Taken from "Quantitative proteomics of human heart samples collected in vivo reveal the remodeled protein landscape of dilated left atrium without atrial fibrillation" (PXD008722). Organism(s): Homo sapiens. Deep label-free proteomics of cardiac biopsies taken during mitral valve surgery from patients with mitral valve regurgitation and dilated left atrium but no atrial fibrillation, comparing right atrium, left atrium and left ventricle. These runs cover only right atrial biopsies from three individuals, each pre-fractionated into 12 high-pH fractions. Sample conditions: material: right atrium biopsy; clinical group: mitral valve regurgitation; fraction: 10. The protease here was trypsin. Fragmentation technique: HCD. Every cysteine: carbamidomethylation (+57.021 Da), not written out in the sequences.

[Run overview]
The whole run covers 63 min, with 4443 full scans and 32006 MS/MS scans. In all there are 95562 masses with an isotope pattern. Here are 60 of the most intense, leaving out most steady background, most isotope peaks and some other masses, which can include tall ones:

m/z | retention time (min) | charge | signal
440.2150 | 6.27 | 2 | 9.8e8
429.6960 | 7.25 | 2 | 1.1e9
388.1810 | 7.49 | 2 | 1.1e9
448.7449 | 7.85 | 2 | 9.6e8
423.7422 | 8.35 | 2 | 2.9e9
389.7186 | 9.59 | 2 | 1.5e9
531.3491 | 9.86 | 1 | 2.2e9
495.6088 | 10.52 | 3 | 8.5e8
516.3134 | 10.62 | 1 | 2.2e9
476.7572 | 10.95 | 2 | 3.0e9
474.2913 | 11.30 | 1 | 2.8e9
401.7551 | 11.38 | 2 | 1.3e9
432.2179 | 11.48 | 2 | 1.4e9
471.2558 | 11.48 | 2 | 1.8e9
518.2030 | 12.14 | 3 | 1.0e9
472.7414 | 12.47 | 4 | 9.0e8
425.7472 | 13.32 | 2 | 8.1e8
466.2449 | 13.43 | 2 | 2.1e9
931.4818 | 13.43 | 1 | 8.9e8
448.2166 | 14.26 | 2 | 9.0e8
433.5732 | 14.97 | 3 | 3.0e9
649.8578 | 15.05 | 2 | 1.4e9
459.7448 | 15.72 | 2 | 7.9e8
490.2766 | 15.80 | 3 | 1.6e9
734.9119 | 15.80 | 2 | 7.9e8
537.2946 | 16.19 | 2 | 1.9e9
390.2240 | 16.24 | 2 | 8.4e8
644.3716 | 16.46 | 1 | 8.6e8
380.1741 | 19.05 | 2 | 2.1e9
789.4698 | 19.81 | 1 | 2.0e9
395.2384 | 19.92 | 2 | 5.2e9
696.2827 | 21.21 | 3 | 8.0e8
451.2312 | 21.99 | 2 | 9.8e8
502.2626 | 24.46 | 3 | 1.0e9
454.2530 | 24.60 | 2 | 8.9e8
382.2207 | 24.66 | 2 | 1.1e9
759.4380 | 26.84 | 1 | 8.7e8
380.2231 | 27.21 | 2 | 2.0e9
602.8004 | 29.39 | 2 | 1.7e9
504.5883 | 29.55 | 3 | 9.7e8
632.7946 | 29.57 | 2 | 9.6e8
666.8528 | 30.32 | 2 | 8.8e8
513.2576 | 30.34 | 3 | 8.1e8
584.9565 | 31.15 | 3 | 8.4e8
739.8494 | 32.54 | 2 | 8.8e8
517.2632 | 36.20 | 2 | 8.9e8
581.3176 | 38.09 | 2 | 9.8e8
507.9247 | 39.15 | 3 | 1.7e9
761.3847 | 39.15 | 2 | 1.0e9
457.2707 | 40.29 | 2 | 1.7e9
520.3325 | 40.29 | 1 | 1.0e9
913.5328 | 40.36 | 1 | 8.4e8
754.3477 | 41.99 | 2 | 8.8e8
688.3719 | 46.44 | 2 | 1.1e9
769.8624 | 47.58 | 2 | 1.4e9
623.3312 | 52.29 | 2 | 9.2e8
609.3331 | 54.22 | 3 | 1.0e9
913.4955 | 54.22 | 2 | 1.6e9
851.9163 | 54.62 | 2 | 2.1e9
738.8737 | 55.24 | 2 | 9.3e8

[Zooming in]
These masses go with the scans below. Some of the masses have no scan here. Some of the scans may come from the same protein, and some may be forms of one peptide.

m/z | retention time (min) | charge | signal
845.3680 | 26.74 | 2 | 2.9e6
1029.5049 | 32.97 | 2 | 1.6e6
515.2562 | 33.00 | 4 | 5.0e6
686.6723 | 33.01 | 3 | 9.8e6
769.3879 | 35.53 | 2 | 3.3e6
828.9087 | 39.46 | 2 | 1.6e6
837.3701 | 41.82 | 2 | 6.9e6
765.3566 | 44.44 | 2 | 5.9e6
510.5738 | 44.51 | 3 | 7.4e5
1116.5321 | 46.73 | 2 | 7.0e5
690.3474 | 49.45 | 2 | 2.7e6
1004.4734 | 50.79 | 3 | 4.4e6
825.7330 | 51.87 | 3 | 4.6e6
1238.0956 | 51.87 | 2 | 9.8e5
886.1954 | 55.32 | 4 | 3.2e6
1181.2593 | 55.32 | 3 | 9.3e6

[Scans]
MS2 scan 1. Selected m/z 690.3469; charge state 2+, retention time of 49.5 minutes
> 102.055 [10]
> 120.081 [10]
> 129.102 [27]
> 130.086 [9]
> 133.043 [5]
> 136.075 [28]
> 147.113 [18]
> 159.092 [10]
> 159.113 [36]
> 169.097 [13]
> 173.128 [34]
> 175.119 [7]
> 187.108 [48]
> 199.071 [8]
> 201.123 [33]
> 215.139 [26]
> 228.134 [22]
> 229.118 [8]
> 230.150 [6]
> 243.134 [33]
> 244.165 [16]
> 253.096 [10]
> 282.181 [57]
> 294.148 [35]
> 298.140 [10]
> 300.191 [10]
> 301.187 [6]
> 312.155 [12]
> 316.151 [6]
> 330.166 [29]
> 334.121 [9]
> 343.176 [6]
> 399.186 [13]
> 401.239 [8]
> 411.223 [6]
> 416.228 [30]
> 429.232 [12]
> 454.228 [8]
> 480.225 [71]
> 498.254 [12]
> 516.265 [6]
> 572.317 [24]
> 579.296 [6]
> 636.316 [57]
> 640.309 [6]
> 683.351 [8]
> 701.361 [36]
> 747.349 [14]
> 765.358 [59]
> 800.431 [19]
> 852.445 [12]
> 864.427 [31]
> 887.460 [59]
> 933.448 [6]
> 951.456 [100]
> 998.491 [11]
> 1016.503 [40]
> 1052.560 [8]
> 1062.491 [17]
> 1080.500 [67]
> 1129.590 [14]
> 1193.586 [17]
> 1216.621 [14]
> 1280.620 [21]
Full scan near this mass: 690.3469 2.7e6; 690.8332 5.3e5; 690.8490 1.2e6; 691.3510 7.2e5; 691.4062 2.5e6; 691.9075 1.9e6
Interpretation: VSLESVEGVWM(+15.99)K [0.99]
Source protein: Titin (TTN, Q8WZ42)
Fragment ions: 102.055 imm E, 129.102 y1-H2O, 130.086 y1-NH3, 147.113 y1, 159.092 imm W, 159.113 a2, 169.097 b2-H2O, 173.128 int. SL-CO, 187.108 b2, 201.123 int. SL, 215.139 int. LE-CO, 229.118 int. VE, 230.150 y2-CH4SO, 243.134 int. LE, 282.181 b3-H2O, 294.148 y2, 298.140 int. ESV-H2O, 300.191 b3, 312.155 int. SLE-H2O, 316.151 int. ESV, 330.166 int. SLE, 334.121 int. WM(+15.99), 343.176 int. GVW, 401.239 a4, 411.223 b4-H2O, 416.228 y3-CH4SO, 429.232 b4, 480.225 y3, 498.254 b5-H2O, 516.265 b5, 572.317 y5-CH4SO, 579.296 y4, 636.316 y5, 701.361 y6-CH4SO, 747.349 y6-H2O, 765.358 y6, 800.431 y7-CH4SO, 864.427 y7, 887.460 y8-CH4SO, 933.448 y8-H2O, 951.456 y8, 1016.503 y9-CH4SO, 1062.491 y9-H2O, 1080.500 y9, 1129.590 y10-CH4SO, 1193.586 y10, 1216.621 y11-CH4SO, 1280.620 y11

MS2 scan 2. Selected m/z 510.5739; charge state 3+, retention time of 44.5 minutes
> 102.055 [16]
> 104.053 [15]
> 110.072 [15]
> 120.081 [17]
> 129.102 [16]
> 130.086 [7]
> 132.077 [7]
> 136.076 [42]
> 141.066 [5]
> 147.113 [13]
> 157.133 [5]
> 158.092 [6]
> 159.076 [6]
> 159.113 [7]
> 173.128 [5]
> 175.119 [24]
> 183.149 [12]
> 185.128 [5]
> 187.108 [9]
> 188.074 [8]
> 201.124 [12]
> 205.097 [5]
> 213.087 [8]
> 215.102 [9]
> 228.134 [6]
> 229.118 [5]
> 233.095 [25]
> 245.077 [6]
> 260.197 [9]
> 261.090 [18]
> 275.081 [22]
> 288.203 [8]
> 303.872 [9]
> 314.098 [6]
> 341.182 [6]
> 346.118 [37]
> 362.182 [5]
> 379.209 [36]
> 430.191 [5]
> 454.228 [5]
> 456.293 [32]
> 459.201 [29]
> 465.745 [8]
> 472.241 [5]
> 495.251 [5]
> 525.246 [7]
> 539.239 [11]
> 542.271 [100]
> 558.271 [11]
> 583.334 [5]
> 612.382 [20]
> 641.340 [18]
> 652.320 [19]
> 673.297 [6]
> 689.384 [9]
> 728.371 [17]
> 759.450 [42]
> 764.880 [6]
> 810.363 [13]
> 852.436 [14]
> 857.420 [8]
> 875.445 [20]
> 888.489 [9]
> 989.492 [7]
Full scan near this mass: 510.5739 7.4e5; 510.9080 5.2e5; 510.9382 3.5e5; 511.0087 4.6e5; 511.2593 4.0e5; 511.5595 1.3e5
Interpretation: NCAIVDESVYGFR [0.99]
Source protein: Titin (TTN, Q8WZ42)
Fragment ions: 102.055 imm E, 120.081 imm F, 136.076 imm Y, 157.133 int. AI-CO, 158.092 y1-NH3, 159.113 int. SV-CO, 175.119 y1, 185.128 int. AI, 187.108 int. SV, 205.097 int. GF, 215.102 int. VD, 245.077 int. DE, 275.081 b2, 346.118 b3, 362.182 y3-NH3, 379.209 y3, 459.201 b4, 525.246 y4-NH3, 542.271 y4, 558.271 b5, 641.340 y5, 673.297 b6, 728.371 y6, 857.420 y7

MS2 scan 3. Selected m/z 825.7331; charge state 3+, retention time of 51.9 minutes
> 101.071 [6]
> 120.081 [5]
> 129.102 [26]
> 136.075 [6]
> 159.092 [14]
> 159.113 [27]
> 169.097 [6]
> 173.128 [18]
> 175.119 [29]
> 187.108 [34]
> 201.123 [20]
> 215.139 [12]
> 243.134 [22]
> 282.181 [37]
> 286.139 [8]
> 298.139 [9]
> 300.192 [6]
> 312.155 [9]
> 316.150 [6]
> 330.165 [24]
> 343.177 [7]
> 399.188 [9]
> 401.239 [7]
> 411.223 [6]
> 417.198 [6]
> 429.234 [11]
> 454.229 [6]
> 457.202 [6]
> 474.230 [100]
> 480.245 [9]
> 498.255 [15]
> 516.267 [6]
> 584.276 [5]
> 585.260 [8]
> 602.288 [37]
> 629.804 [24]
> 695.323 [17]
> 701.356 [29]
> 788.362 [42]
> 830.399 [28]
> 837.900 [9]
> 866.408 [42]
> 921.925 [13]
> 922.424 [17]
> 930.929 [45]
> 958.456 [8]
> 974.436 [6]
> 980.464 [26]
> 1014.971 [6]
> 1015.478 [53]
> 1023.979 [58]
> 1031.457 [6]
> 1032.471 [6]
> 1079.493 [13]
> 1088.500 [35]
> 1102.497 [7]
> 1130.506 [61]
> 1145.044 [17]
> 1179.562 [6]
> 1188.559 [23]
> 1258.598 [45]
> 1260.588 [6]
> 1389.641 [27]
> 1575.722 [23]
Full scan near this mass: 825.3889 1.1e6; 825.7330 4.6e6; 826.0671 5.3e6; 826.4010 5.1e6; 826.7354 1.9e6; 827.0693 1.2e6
Compared with scan 1, the neutral mass is about 1095.50 Da heavier. Recurring here: that scan's b2, b3, b4 and b5. Moved by the same mass: scan 1's y2 to 1389.641 (y12 here), y3 to 1575.722 (y13 here).
Interpretation: VSLESVEGVWMKDGQEVQPSDR [0.99]
Source protein: Titin (TTN, Q8WZ42)
Fragment ions: 101.071 imm Q, 159.092 imm W, 159.113 a2, 169.097 b2-H2O, 173.128 int. SL-CO, 175.119 y1, 187.108 b2, 201.123 int. SL, 215.139 int. LE-CO, 243.134 int. LE, 282.181 b3-H2O, 286.139 int. VEG, 298.139 int. ESV-H2O, 300.192 b3, 312.155 int. SLE-H2O, 316.150 int. ESV, 330.165 int. SLE, 343.177 int. GVW, 401.239 a4, 411.223 b4-H2O, 417.198 int. VWM, 429.234 b4, 454.229 int. EVQP, 457.202 y4-NH3, 474.230 y4, 498.255 b5-H2O, 516.267 b5, 584.276 y5-H2O, 585.260 y5-NH3, 602.288 y5, 629.804 y11^2, 695.323 y12^2, 701.356 y6, 788.362 y13^2, 830.399 y7, 837.900 y14^2, 866.408 y15^2, 921.925 y16-H2O^2, 922.424 y16-NH3^2, 930.929 y16^2, 958.456 y8, 980.464 y17^2, 1014.971 y18-H2O^2, 1015.478 y9, 1023.979 y18^2, 1079.493 y19-H2O^2, 1088.500 y19^2, 1130.506 y10, 1145.044 y20^2, 1179.562 y21-H2O^2, 1188.559 y21^2, 1258.598 y11, 1389.641 y12, 1575.722 y13

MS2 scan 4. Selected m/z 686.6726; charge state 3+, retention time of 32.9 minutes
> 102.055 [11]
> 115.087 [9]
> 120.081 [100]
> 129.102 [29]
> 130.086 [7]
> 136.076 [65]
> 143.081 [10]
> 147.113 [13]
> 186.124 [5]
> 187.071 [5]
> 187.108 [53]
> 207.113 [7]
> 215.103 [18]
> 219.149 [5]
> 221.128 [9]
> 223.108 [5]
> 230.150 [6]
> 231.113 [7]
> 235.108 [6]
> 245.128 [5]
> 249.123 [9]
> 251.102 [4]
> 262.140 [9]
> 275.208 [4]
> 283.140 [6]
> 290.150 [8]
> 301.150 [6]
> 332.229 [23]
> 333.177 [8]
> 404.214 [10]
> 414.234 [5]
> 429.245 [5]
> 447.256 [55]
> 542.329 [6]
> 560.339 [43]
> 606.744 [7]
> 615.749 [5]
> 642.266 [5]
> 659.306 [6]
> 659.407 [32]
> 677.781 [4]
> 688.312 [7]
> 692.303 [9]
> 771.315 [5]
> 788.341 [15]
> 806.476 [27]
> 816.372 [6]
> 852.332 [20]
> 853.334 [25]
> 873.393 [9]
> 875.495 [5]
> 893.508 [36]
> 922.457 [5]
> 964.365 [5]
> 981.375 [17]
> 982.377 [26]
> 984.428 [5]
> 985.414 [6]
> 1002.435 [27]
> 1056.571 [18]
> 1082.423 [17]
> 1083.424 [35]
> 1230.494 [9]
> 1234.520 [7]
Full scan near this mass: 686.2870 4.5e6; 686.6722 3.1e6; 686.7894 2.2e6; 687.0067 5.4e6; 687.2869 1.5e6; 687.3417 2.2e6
Interpretation: DVTKEDQGEYSFVIDGKK [0.99]
Source protein: Titin (TTN, Q8WZ42)
Fragment ions: 102.055 imm E, 120.081 imm F, 129.102 y1-H2O, 130.086 y1-NH3, 136.076 imm Y, 147.113 y1, 186.124 int. GK, 187.071 int. GE, 187.108 a2, 207.113 int. SF-CO, 215.103 b2, 223.108 int. YS-CO, 230.150 int. TK, 235.108 int. SF, 251.102 int. YS, 275.208 y2, 301.150 int. DGK, 332.229 y3, 414.234 int. IDGK, 429.245 y4-H2O, 447.256 y4, 542.329 y5-H2O, 560.339 y5, 659.407 y6, 688.312 b6, 806.476 y7, 816.372 b7, 873.393 b8, 875.495 y8-H2O, 893.508 y8, 922.457 y16^2, 984.428 b9-H2O, 985.414 b9-NH3, 1002.435 b9, 1056.571 y9, 1234.520 b11-H2O

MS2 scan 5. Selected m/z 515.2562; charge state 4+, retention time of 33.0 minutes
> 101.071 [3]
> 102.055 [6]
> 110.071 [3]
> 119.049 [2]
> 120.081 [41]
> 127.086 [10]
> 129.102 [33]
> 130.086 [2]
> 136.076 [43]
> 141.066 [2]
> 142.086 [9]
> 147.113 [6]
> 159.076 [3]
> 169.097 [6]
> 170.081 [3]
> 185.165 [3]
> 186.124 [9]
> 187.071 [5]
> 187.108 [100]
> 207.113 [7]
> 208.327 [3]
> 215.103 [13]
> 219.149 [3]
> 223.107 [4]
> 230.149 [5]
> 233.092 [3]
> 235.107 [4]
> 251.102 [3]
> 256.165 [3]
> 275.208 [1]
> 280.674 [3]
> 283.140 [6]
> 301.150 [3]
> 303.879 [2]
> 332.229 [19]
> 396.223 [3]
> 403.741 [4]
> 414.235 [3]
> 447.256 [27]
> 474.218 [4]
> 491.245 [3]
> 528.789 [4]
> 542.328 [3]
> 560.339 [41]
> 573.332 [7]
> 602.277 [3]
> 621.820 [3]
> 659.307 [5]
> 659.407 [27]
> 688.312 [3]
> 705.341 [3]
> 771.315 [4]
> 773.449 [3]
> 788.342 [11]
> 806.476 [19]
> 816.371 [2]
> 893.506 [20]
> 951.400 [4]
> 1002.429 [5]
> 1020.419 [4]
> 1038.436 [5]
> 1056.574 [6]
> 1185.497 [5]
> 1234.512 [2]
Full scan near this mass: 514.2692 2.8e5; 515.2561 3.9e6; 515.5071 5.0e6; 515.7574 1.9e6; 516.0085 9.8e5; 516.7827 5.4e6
The same neutral mass as scan 4, in a different charge state and at about the same time. Shared peaks include that scan's y2, y3, y4, y5, y6, y7, y8 and y9.
Interpretation: DVTKEDQGEYSFVIDGKK [0.99]
Source protein: Titin (TTN, Q8WZ42)
Fragment ions: 101.071 imm Q, 102.055 imm E, 120.081 imm F, 129.102 y1-H2O, 130.086 y1-NH3, 136.076 imm Y, 147.113 y1, 159.076 int. GE-CO, 186.124 int. GK, 187.071 int. GE, 187.108 a2, 207.113 int. SF-CO, 215.103 b2, 223.107 int. YS-CO, 230.149 int. TK, 233.092 int. YS-H2O, 235.107 int. SF, 251.102 int. YS, 275.208 y2, 280.674 y5^2, 301.150 int. DGK, 332.229 y3, 403.741 y7^2, 414.235 int. IDGK, 447.256 y4, 474.218 int. TKED, 528.789 y9^2, 542.328 y5-H2O, 560.339 y5, 621.820 y11^2, 659.407 y6, 688.312 b6, 806.476 y7, 816.371 b7, 893.506 y8, 1002.429 b9, 1056.574 y9, 1234.512 b11-H2O

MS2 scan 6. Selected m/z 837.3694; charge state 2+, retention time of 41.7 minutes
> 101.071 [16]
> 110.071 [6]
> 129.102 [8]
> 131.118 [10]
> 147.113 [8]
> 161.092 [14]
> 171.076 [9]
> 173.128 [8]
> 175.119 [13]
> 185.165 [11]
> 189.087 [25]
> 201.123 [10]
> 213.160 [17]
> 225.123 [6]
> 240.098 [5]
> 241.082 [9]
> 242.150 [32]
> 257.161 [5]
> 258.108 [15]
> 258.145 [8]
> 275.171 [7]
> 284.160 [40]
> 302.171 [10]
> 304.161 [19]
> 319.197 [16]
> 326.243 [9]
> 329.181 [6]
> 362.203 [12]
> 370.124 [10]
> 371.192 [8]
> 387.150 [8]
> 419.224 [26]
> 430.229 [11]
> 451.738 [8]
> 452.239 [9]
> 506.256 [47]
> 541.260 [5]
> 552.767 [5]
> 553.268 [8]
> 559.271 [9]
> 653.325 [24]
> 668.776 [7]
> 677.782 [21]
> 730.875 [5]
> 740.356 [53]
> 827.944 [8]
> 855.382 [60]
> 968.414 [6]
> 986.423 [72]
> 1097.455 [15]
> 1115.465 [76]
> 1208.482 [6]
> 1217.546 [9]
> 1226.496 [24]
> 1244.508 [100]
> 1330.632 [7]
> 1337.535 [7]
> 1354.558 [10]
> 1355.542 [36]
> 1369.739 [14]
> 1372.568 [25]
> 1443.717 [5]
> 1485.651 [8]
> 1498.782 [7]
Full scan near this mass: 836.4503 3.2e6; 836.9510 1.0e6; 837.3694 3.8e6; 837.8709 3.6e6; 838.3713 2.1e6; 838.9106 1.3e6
Interpretation: TSLQEEMDSFSGSQK [0.99]
Source protein: Titin (TTN, Q8WZ42)
Fragment ions: 101.071 imm Q, 129.102 y1-H2O, 147.113 y1, 161.092 a2, 171.076 b2-H2O, 173.128 int. SL-CO, 189.087 b2, 201.123 int. SL, 240.098 int. QE-H2O, 242.150 int. LQ, 257.161 y2-H2O, 258.108 int. QE, 258.145 y2-NH3, 275.171 y2, 284.160 b3-H2O, 302.171 b3, 329.181 int. SLQ, 362.203 y3, 371.192 int. LQE, 387.150 int. QEE, 419.224 y4, 430.229 b4, 506.256 y5, 541.260 b5-H2O, 559.271 b5, 653.325 y6, 677.782 y12-H2O^2, 740.356 y7, 855.382 y8, 968.414 y9-H2O, 986.423 y9, 1097.455 y10-H2O, 1115.465 y10, 1226.496 y11-H2O, 1244.508 y11, 1354.558 y12-H2O, 1355.542 y12-NH3, 1372.568 y12, 1485.651 y13

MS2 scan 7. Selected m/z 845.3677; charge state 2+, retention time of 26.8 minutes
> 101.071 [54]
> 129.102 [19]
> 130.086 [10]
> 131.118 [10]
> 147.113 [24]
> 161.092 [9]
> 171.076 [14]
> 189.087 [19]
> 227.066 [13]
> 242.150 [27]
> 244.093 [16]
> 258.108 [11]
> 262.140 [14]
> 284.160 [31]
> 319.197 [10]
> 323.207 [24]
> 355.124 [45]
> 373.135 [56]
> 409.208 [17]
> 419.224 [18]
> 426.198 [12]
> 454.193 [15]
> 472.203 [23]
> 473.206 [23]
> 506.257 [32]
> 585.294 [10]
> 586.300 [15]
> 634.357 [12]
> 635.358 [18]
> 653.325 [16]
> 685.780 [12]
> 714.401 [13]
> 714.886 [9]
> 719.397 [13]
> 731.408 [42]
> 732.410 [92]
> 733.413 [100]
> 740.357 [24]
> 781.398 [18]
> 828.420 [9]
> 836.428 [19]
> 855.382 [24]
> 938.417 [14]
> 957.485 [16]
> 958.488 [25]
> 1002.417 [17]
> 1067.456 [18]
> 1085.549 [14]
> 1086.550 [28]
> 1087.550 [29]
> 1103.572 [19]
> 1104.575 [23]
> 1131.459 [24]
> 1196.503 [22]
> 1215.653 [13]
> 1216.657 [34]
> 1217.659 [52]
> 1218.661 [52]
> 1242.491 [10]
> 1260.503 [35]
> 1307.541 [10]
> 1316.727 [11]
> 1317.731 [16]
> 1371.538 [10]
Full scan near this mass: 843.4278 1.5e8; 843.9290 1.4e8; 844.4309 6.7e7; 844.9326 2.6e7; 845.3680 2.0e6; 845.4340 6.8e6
Relative to scan 6, this peptide measures about 16.00 Da heavier. The peaks in common include scan 6's b2, y1, y4, y5, y6, y7 and y8. Shifted by that mass: scan 6's y9 to 1002.417, y10 to 1131.459, y11 to 1260.503.
Interpretation: TSLQEEM(+15.99)DSFSGSQK [0.99]
Source protein: Titin (TTN, Q8WZ42)
Fragment ions: 101.071 imm Q, 129.102 y1-H2O, 130.086 y1-NH3, 147.113 y1, 161.092 a2, 171.076 b2-H2O, 189.087 b2, 284.160 b3-H2O, 419.224 y4, 506.257 y5, 653.325 y6, 685.780 y12-H2O^2, 740.357 y7, 855.382 y8, 938.417 y9-CH4SO, 1002.417 y9, 1067.456 y10-CH4SO, 1131.459 y10, 1196.503 y11-CH4SO, 1242.491 y11-H2O, 1260.503 y11, 1371.538 y12-NH3

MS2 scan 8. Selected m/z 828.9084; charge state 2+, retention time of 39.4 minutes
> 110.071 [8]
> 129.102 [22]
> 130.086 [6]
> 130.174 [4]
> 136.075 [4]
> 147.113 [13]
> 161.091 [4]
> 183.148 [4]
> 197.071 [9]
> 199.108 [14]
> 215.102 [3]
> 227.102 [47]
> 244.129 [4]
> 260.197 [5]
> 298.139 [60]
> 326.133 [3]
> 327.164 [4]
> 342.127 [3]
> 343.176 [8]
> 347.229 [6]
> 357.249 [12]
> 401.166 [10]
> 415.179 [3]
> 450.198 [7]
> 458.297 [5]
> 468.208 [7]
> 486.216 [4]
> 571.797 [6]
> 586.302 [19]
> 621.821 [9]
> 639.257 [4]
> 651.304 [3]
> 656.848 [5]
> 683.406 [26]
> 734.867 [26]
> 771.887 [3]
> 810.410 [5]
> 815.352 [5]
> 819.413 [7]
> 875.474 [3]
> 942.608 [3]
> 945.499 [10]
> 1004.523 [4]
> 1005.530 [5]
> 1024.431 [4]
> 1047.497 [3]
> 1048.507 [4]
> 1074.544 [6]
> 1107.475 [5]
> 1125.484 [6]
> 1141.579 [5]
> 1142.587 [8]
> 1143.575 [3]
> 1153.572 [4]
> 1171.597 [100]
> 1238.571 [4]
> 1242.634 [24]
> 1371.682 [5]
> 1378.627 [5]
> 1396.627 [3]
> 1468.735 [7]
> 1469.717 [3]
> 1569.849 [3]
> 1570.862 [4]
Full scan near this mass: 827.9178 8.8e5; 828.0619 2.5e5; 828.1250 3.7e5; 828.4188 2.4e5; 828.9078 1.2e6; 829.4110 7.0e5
Interpretation: STPEAPEDFPQTPLK [0.99]
Source protein: Titin (TTN, Q8WZ42)
Fragment ions: 129.102 y1-H2O, 130.086 y1-NH3, 147.113 y1, 161.091 a2, 199.108 int. TP, 227.102 int. PE, 260.197 y2, 298.139 int. PEA, 327.164 int. PQT, 342.127 int. PED, 357.249 y3, 415.179 b4, 458.297 y4, 468.208 b5-H2O, 486.216 b5, 586.302 y10^2, 621.821 y11^2, 639.257 int. PEAPED, 683.406 y6, 734.867 y13^2, 945.499 y8, 1074.544 y9, 1171.597 y10, 1242.634 y11, 1371.682 y12, 1468.735 y13

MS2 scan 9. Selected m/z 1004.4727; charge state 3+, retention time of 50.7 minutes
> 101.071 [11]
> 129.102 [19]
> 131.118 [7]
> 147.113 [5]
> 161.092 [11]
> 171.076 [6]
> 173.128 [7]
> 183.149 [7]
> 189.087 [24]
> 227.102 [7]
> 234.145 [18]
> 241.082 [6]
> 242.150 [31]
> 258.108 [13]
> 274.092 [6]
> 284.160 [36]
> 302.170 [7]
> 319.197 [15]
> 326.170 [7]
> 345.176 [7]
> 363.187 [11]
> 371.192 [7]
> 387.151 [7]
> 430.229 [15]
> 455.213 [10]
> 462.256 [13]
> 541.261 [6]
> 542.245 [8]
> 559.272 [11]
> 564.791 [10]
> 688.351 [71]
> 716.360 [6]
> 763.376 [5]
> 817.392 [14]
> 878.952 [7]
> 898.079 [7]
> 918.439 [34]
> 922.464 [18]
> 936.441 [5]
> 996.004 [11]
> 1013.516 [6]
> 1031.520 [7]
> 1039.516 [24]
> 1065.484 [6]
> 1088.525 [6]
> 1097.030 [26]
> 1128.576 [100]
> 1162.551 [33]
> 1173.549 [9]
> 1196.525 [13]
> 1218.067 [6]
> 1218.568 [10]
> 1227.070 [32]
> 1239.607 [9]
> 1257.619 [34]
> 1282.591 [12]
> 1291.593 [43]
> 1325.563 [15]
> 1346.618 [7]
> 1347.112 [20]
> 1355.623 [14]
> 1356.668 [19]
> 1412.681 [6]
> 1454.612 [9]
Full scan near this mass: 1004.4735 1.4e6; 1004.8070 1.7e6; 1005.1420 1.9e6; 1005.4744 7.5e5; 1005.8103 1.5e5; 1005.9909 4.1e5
Compared with scan 6, this peptide measures about 1337.67 Da heavier. Shared peaks include that scan's b2, b3, b4, b5 and y1.
Interpretation: TSLQEEMDSFSGSQKVEPITEPEVESK [0.99]
Source protein: Titin (TTN, Q8WZ42)
Fragment ions: 101.071 imm Q, 129.102 y1-H2O, 147.113 y1, 161.092 a2, 171.076 b2-H2O, 189.087 b2, 227.102 int. EP, 234.145 y2, 242.150 int. LQ, 258.108 int. QE, 284.160 b3-H2O, 302.170 b3, 326.170 int. VEP, 345.176 y3-H2O, 363.187 y3, 371.192 int. LQE, 387.151 int. QEE, 430.229 b4, 455.213 int. EPEV, 462.256 y4, 541.261 b5-H2O, 542.245 b5-NH3, 559.272 b5, 564.791 y10^2, 688.351 y6, 817.392 y7, 878.952 y16^2, 918.439 y8, 922.464 y17^2, 996.004 y18^2, 1013.516 y9-H2O, 1031.520 y9, 1039.516 y19^2, 1088.525 y20-NH3^2, 1097.030 y20^2, 1128.576 y10, 1218.067 y22-H2O^2, 1218.568 y22-NH3^2, 1227.070 y22^2, 1239.607 y11-H2O, 1257.619 y11, 1282.591 y23-H2O^2, 1291.593 y23^2, 1346.618 y24-H2O^2, 1347.112 y24-NH3^2, 1355.623 y24^2

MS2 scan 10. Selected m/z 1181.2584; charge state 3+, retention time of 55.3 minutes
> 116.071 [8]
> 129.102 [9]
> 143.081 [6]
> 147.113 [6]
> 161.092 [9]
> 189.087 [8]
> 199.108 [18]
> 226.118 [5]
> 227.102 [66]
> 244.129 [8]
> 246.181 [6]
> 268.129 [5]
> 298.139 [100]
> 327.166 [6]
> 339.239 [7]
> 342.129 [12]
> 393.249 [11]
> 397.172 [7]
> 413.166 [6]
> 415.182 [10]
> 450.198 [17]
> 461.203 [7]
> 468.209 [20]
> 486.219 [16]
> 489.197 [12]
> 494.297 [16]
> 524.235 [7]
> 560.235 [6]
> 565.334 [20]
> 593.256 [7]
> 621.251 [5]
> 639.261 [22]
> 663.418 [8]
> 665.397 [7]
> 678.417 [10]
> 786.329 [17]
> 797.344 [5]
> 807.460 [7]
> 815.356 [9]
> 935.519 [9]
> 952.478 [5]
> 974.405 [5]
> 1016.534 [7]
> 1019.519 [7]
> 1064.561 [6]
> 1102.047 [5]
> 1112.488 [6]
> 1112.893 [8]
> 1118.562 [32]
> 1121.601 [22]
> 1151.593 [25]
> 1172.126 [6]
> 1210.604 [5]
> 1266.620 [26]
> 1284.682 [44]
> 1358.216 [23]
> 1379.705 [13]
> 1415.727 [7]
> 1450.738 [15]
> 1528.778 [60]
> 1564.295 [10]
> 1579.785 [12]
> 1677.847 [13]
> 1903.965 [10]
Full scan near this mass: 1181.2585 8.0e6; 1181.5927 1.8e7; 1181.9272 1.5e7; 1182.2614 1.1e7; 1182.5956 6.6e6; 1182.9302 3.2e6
Compared with scan 8, the neutral mass is about 1884.95 Da heavier. The peaks in common include scan 8's b4, b5 and y1. Shifted by that mass, divided by the ion's charge: scan 8's y10^2 to 1528.778 (y28^2 here), y11^2 to 1564.295 (y29^2 here).
Interpretation: STPEAPEDFPQTPLKGPAVEALDSEQEIATFVK [0.99]
Source protein: Titin (TTN, Q8WZ42)
Fragment ions: 129.102 y1-H2O, 147.113 y1, 161.092 a2, 189.087 b2, 199.108 int. TP, 226.118 int. PQ, 227.102 int. PE, 246.181 y2, 268.129 b3-H2O, 298.139 int. PEA, 327.166 int. PQT, 339.239 int. PLK, 342.129 int. PED, 393.249 y3, 397.172 b4-H2O, 413.166 int. APED, 415.182 b4, 468.209 b5-H2O, 486.219 b5, 489.197 int. PEDF, 494.297 y4, 524.235 int. PEAPE, 565.334 y5, 639.261 int. PEAPED, 665.397 int. PQTPLK, 678.417 y6, 807.460 y7, 935.519 y8, 952.478 y18^2, 974.405 b9, 1016.534 y19^2, 1064.561 y9, 1118.562 y31^3, 1121.601 y21^2, 1151.593 y10, 1172.126 y22^2, 1266.620 y11, 1284.682 y24^2, 1358.216 y25^2, 1379.705 y12, 1415.727 y26^2, 1450.738 y13, 1528.778 y28^2, 1564.295 y29^2, 1579.785 y14, 1903.965 y18

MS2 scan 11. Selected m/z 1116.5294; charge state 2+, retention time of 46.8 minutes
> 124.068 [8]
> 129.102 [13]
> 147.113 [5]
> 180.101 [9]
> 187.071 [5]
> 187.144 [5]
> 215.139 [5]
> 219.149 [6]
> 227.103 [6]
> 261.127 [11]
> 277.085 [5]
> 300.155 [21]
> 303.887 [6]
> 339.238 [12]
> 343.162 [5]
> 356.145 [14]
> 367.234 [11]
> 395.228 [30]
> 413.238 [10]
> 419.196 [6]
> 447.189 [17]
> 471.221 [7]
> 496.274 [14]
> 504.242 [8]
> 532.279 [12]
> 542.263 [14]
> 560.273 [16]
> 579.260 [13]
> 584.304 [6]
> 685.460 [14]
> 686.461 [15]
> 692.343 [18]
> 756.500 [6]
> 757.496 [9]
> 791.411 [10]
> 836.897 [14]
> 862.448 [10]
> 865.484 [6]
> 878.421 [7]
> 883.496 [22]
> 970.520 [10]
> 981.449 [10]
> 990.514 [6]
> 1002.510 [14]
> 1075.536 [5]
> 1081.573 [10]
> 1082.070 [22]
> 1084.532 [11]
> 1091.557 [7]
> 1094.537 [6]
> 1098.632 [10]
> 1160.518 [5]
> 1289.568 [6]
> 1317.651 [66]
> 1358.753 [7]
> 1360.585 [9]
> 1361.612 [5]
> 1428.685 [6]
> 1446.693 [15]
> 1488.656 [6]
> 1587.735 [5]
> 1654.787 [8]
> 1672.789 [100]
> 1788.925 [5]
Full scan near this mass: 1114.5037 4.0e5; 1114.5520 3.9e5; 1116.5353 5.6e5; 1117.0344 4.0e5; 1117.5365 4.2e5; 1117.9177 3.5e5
Interpretation: EGILM(+15.99)PEEPETQAVLSDTEK [0.99]
Source protein: Titin (TTN, Q8WZ42)
Fragment ions: 129.102 y1-H2O, 147.113 y1, 187.071 b2, 227.103 int. PE, 261.127 int. LM(+15.99), 300.155 b3, 356.145 int. PEE, 395.228 b4-H2O, 413.238 b4, 496.274 b5-CH4SO, 532.279 a5, 542.263 b5-H2O, 560.273 b5, 579.260 y5, 692.343 y6, 791.411 y7, 836.897 y15^2, 862.448 y8, 990.514 y9, 1084.532 precursor-CH4SO^2, 1091.557 y10, 1317.651 y12, 1428.685 y13-H2O, 1446.693 y13, 1654.787 y15-H2O, 1672.789 y15

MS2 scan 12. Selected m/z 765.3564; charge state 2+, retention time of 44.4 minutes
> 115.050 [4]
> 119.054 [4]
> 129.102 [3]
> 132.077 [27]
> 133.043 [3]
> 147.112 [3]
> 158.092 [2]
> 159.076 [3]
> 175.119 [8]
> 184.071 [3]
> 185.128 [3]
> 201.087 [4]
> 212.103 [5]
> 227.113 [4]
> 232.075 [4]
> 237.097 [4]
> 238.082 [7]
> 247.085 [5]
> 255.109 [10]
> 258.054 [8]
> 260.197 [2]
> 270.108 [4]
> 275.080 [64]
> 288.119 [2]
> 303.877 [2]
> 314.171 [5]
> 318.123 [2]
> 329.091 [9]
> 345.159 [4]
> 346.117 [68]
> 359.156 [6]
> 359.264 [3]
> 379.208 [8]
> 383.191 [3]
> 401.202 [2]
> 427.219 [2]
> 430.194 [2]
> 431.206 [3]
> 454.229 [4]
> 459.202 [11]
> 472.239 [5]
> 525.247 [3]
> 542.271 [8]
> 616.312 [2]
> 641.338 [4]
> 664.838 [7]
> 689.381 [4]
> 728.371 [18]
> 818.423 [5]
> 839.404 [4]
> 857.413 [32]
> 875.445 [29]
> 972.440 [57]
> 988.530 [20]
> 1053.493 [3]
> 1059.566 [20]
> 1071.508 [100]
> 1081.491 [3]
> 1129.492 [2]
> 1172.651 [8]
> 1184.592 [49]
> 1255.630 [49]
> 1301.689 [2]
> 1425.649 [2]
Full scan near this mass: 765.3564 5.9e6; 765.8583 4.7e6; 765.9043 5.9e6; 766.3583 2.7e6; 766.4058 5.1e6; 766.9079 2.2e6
The same neutral mass as scan 2, at another charge and at about the same time. Recurring here: that scan's b3, b4, y1, y3, y4, y5, y6 and y7.
Interpretation: NCAIVDESVYGFR [0.99]
Source protein: Titin (TTN, Q8WZ42)
Fragment ions: 133.043 imm C(cam), 158.092 y1-NH3, 175.119 y1, 185.128 int. AI, 232.075 int. CA, 247.085 a2, 258.054 b2-NH3, 275.080 b2, 318.123 a3, 329.091 b3-NH3, 345.159 int. CAI, 346.117 b3, 379.208 y3, 431.206 a4, 459.202 b4, 525.247 y4-NH3, 542.271 y4, 641.338 y5, 728.371 y6, 839.404 y7-H2O, 857.413 y7, 972.440 y8, 1053.493 y9-H2O, 1071.508 y9, 1184.592 y10, 1255.630 y11
Probably co-isolated: ASAELALGENSEVLK (2+, m/z 765.90): 147.112 y1, 159.076 b2, 260.197 y2, 359.156 b4, 359.264 y3, 472.239 b5, 689.381 y6, 818.423 y7, 875.445 y8, 988.530 y9, 1059.566 y10, 1172.651 y11, 1301.689 y12

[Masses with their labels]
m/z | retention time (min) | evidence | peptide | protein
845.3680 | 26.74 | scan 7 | TSLQEEM(+15.99)DSFSGSQK | TTN
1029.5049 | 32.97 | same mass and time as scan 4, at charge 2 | DVTKEDQGEYSFVIDGKK | TTN
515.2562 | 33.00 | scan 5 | DVTKEDQGEYSFVIDGKK | TTN
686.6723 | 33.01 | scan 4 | DVTKEDQGEYSFVIDGKK | TTN
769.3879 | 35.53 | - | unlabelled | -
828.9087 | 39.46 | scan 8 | STPEAPEDFPQTPLK | TTN
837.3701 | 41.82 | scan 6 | TSLQEEMDSFSGSQK | TTN
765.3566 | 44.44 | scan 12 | NCAIVDESVYGFR | TTN
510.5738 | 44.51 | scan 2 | NCAIVDESVYGFR | TTN
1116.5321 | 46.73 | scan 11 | EGILM(+15.99)PEEPETQAVLSDTEK | TTN
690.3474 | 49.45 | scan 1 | VSLESVEGVWM(+15.99)K | TTN
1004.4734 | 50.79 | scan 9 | TSLQEEMDSFSGSQKVEPITEPEVESK | TTN
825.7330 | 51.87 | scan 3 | VSLESVEGVWMKDGQEVQPSDR | TTN
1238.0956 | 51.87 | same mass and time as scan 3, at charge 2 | VSLESVEGVWMKDGQEVQPSDR | TTN
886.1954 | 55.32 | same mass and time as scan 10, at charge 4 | STPEAPEDFPQTPLKGPAVEALDSEQEIATFVK | TTN
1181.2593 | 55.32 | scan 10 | STPEAPEDFPQTPLKGPAVEALDSEQEIATFVK | TTN

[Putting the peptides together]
- Scans 1, 2, 3, 4, 5, 6, 7, 8, 9, 10, 11 and 12: 9 peptides of Titin (TTN, Q8WZ42). These scans cover residues 2327-2344, 2379-2400, 2768-2780, 3727-3759, 3847-3866 and 4184-4210 of its 34350 residues.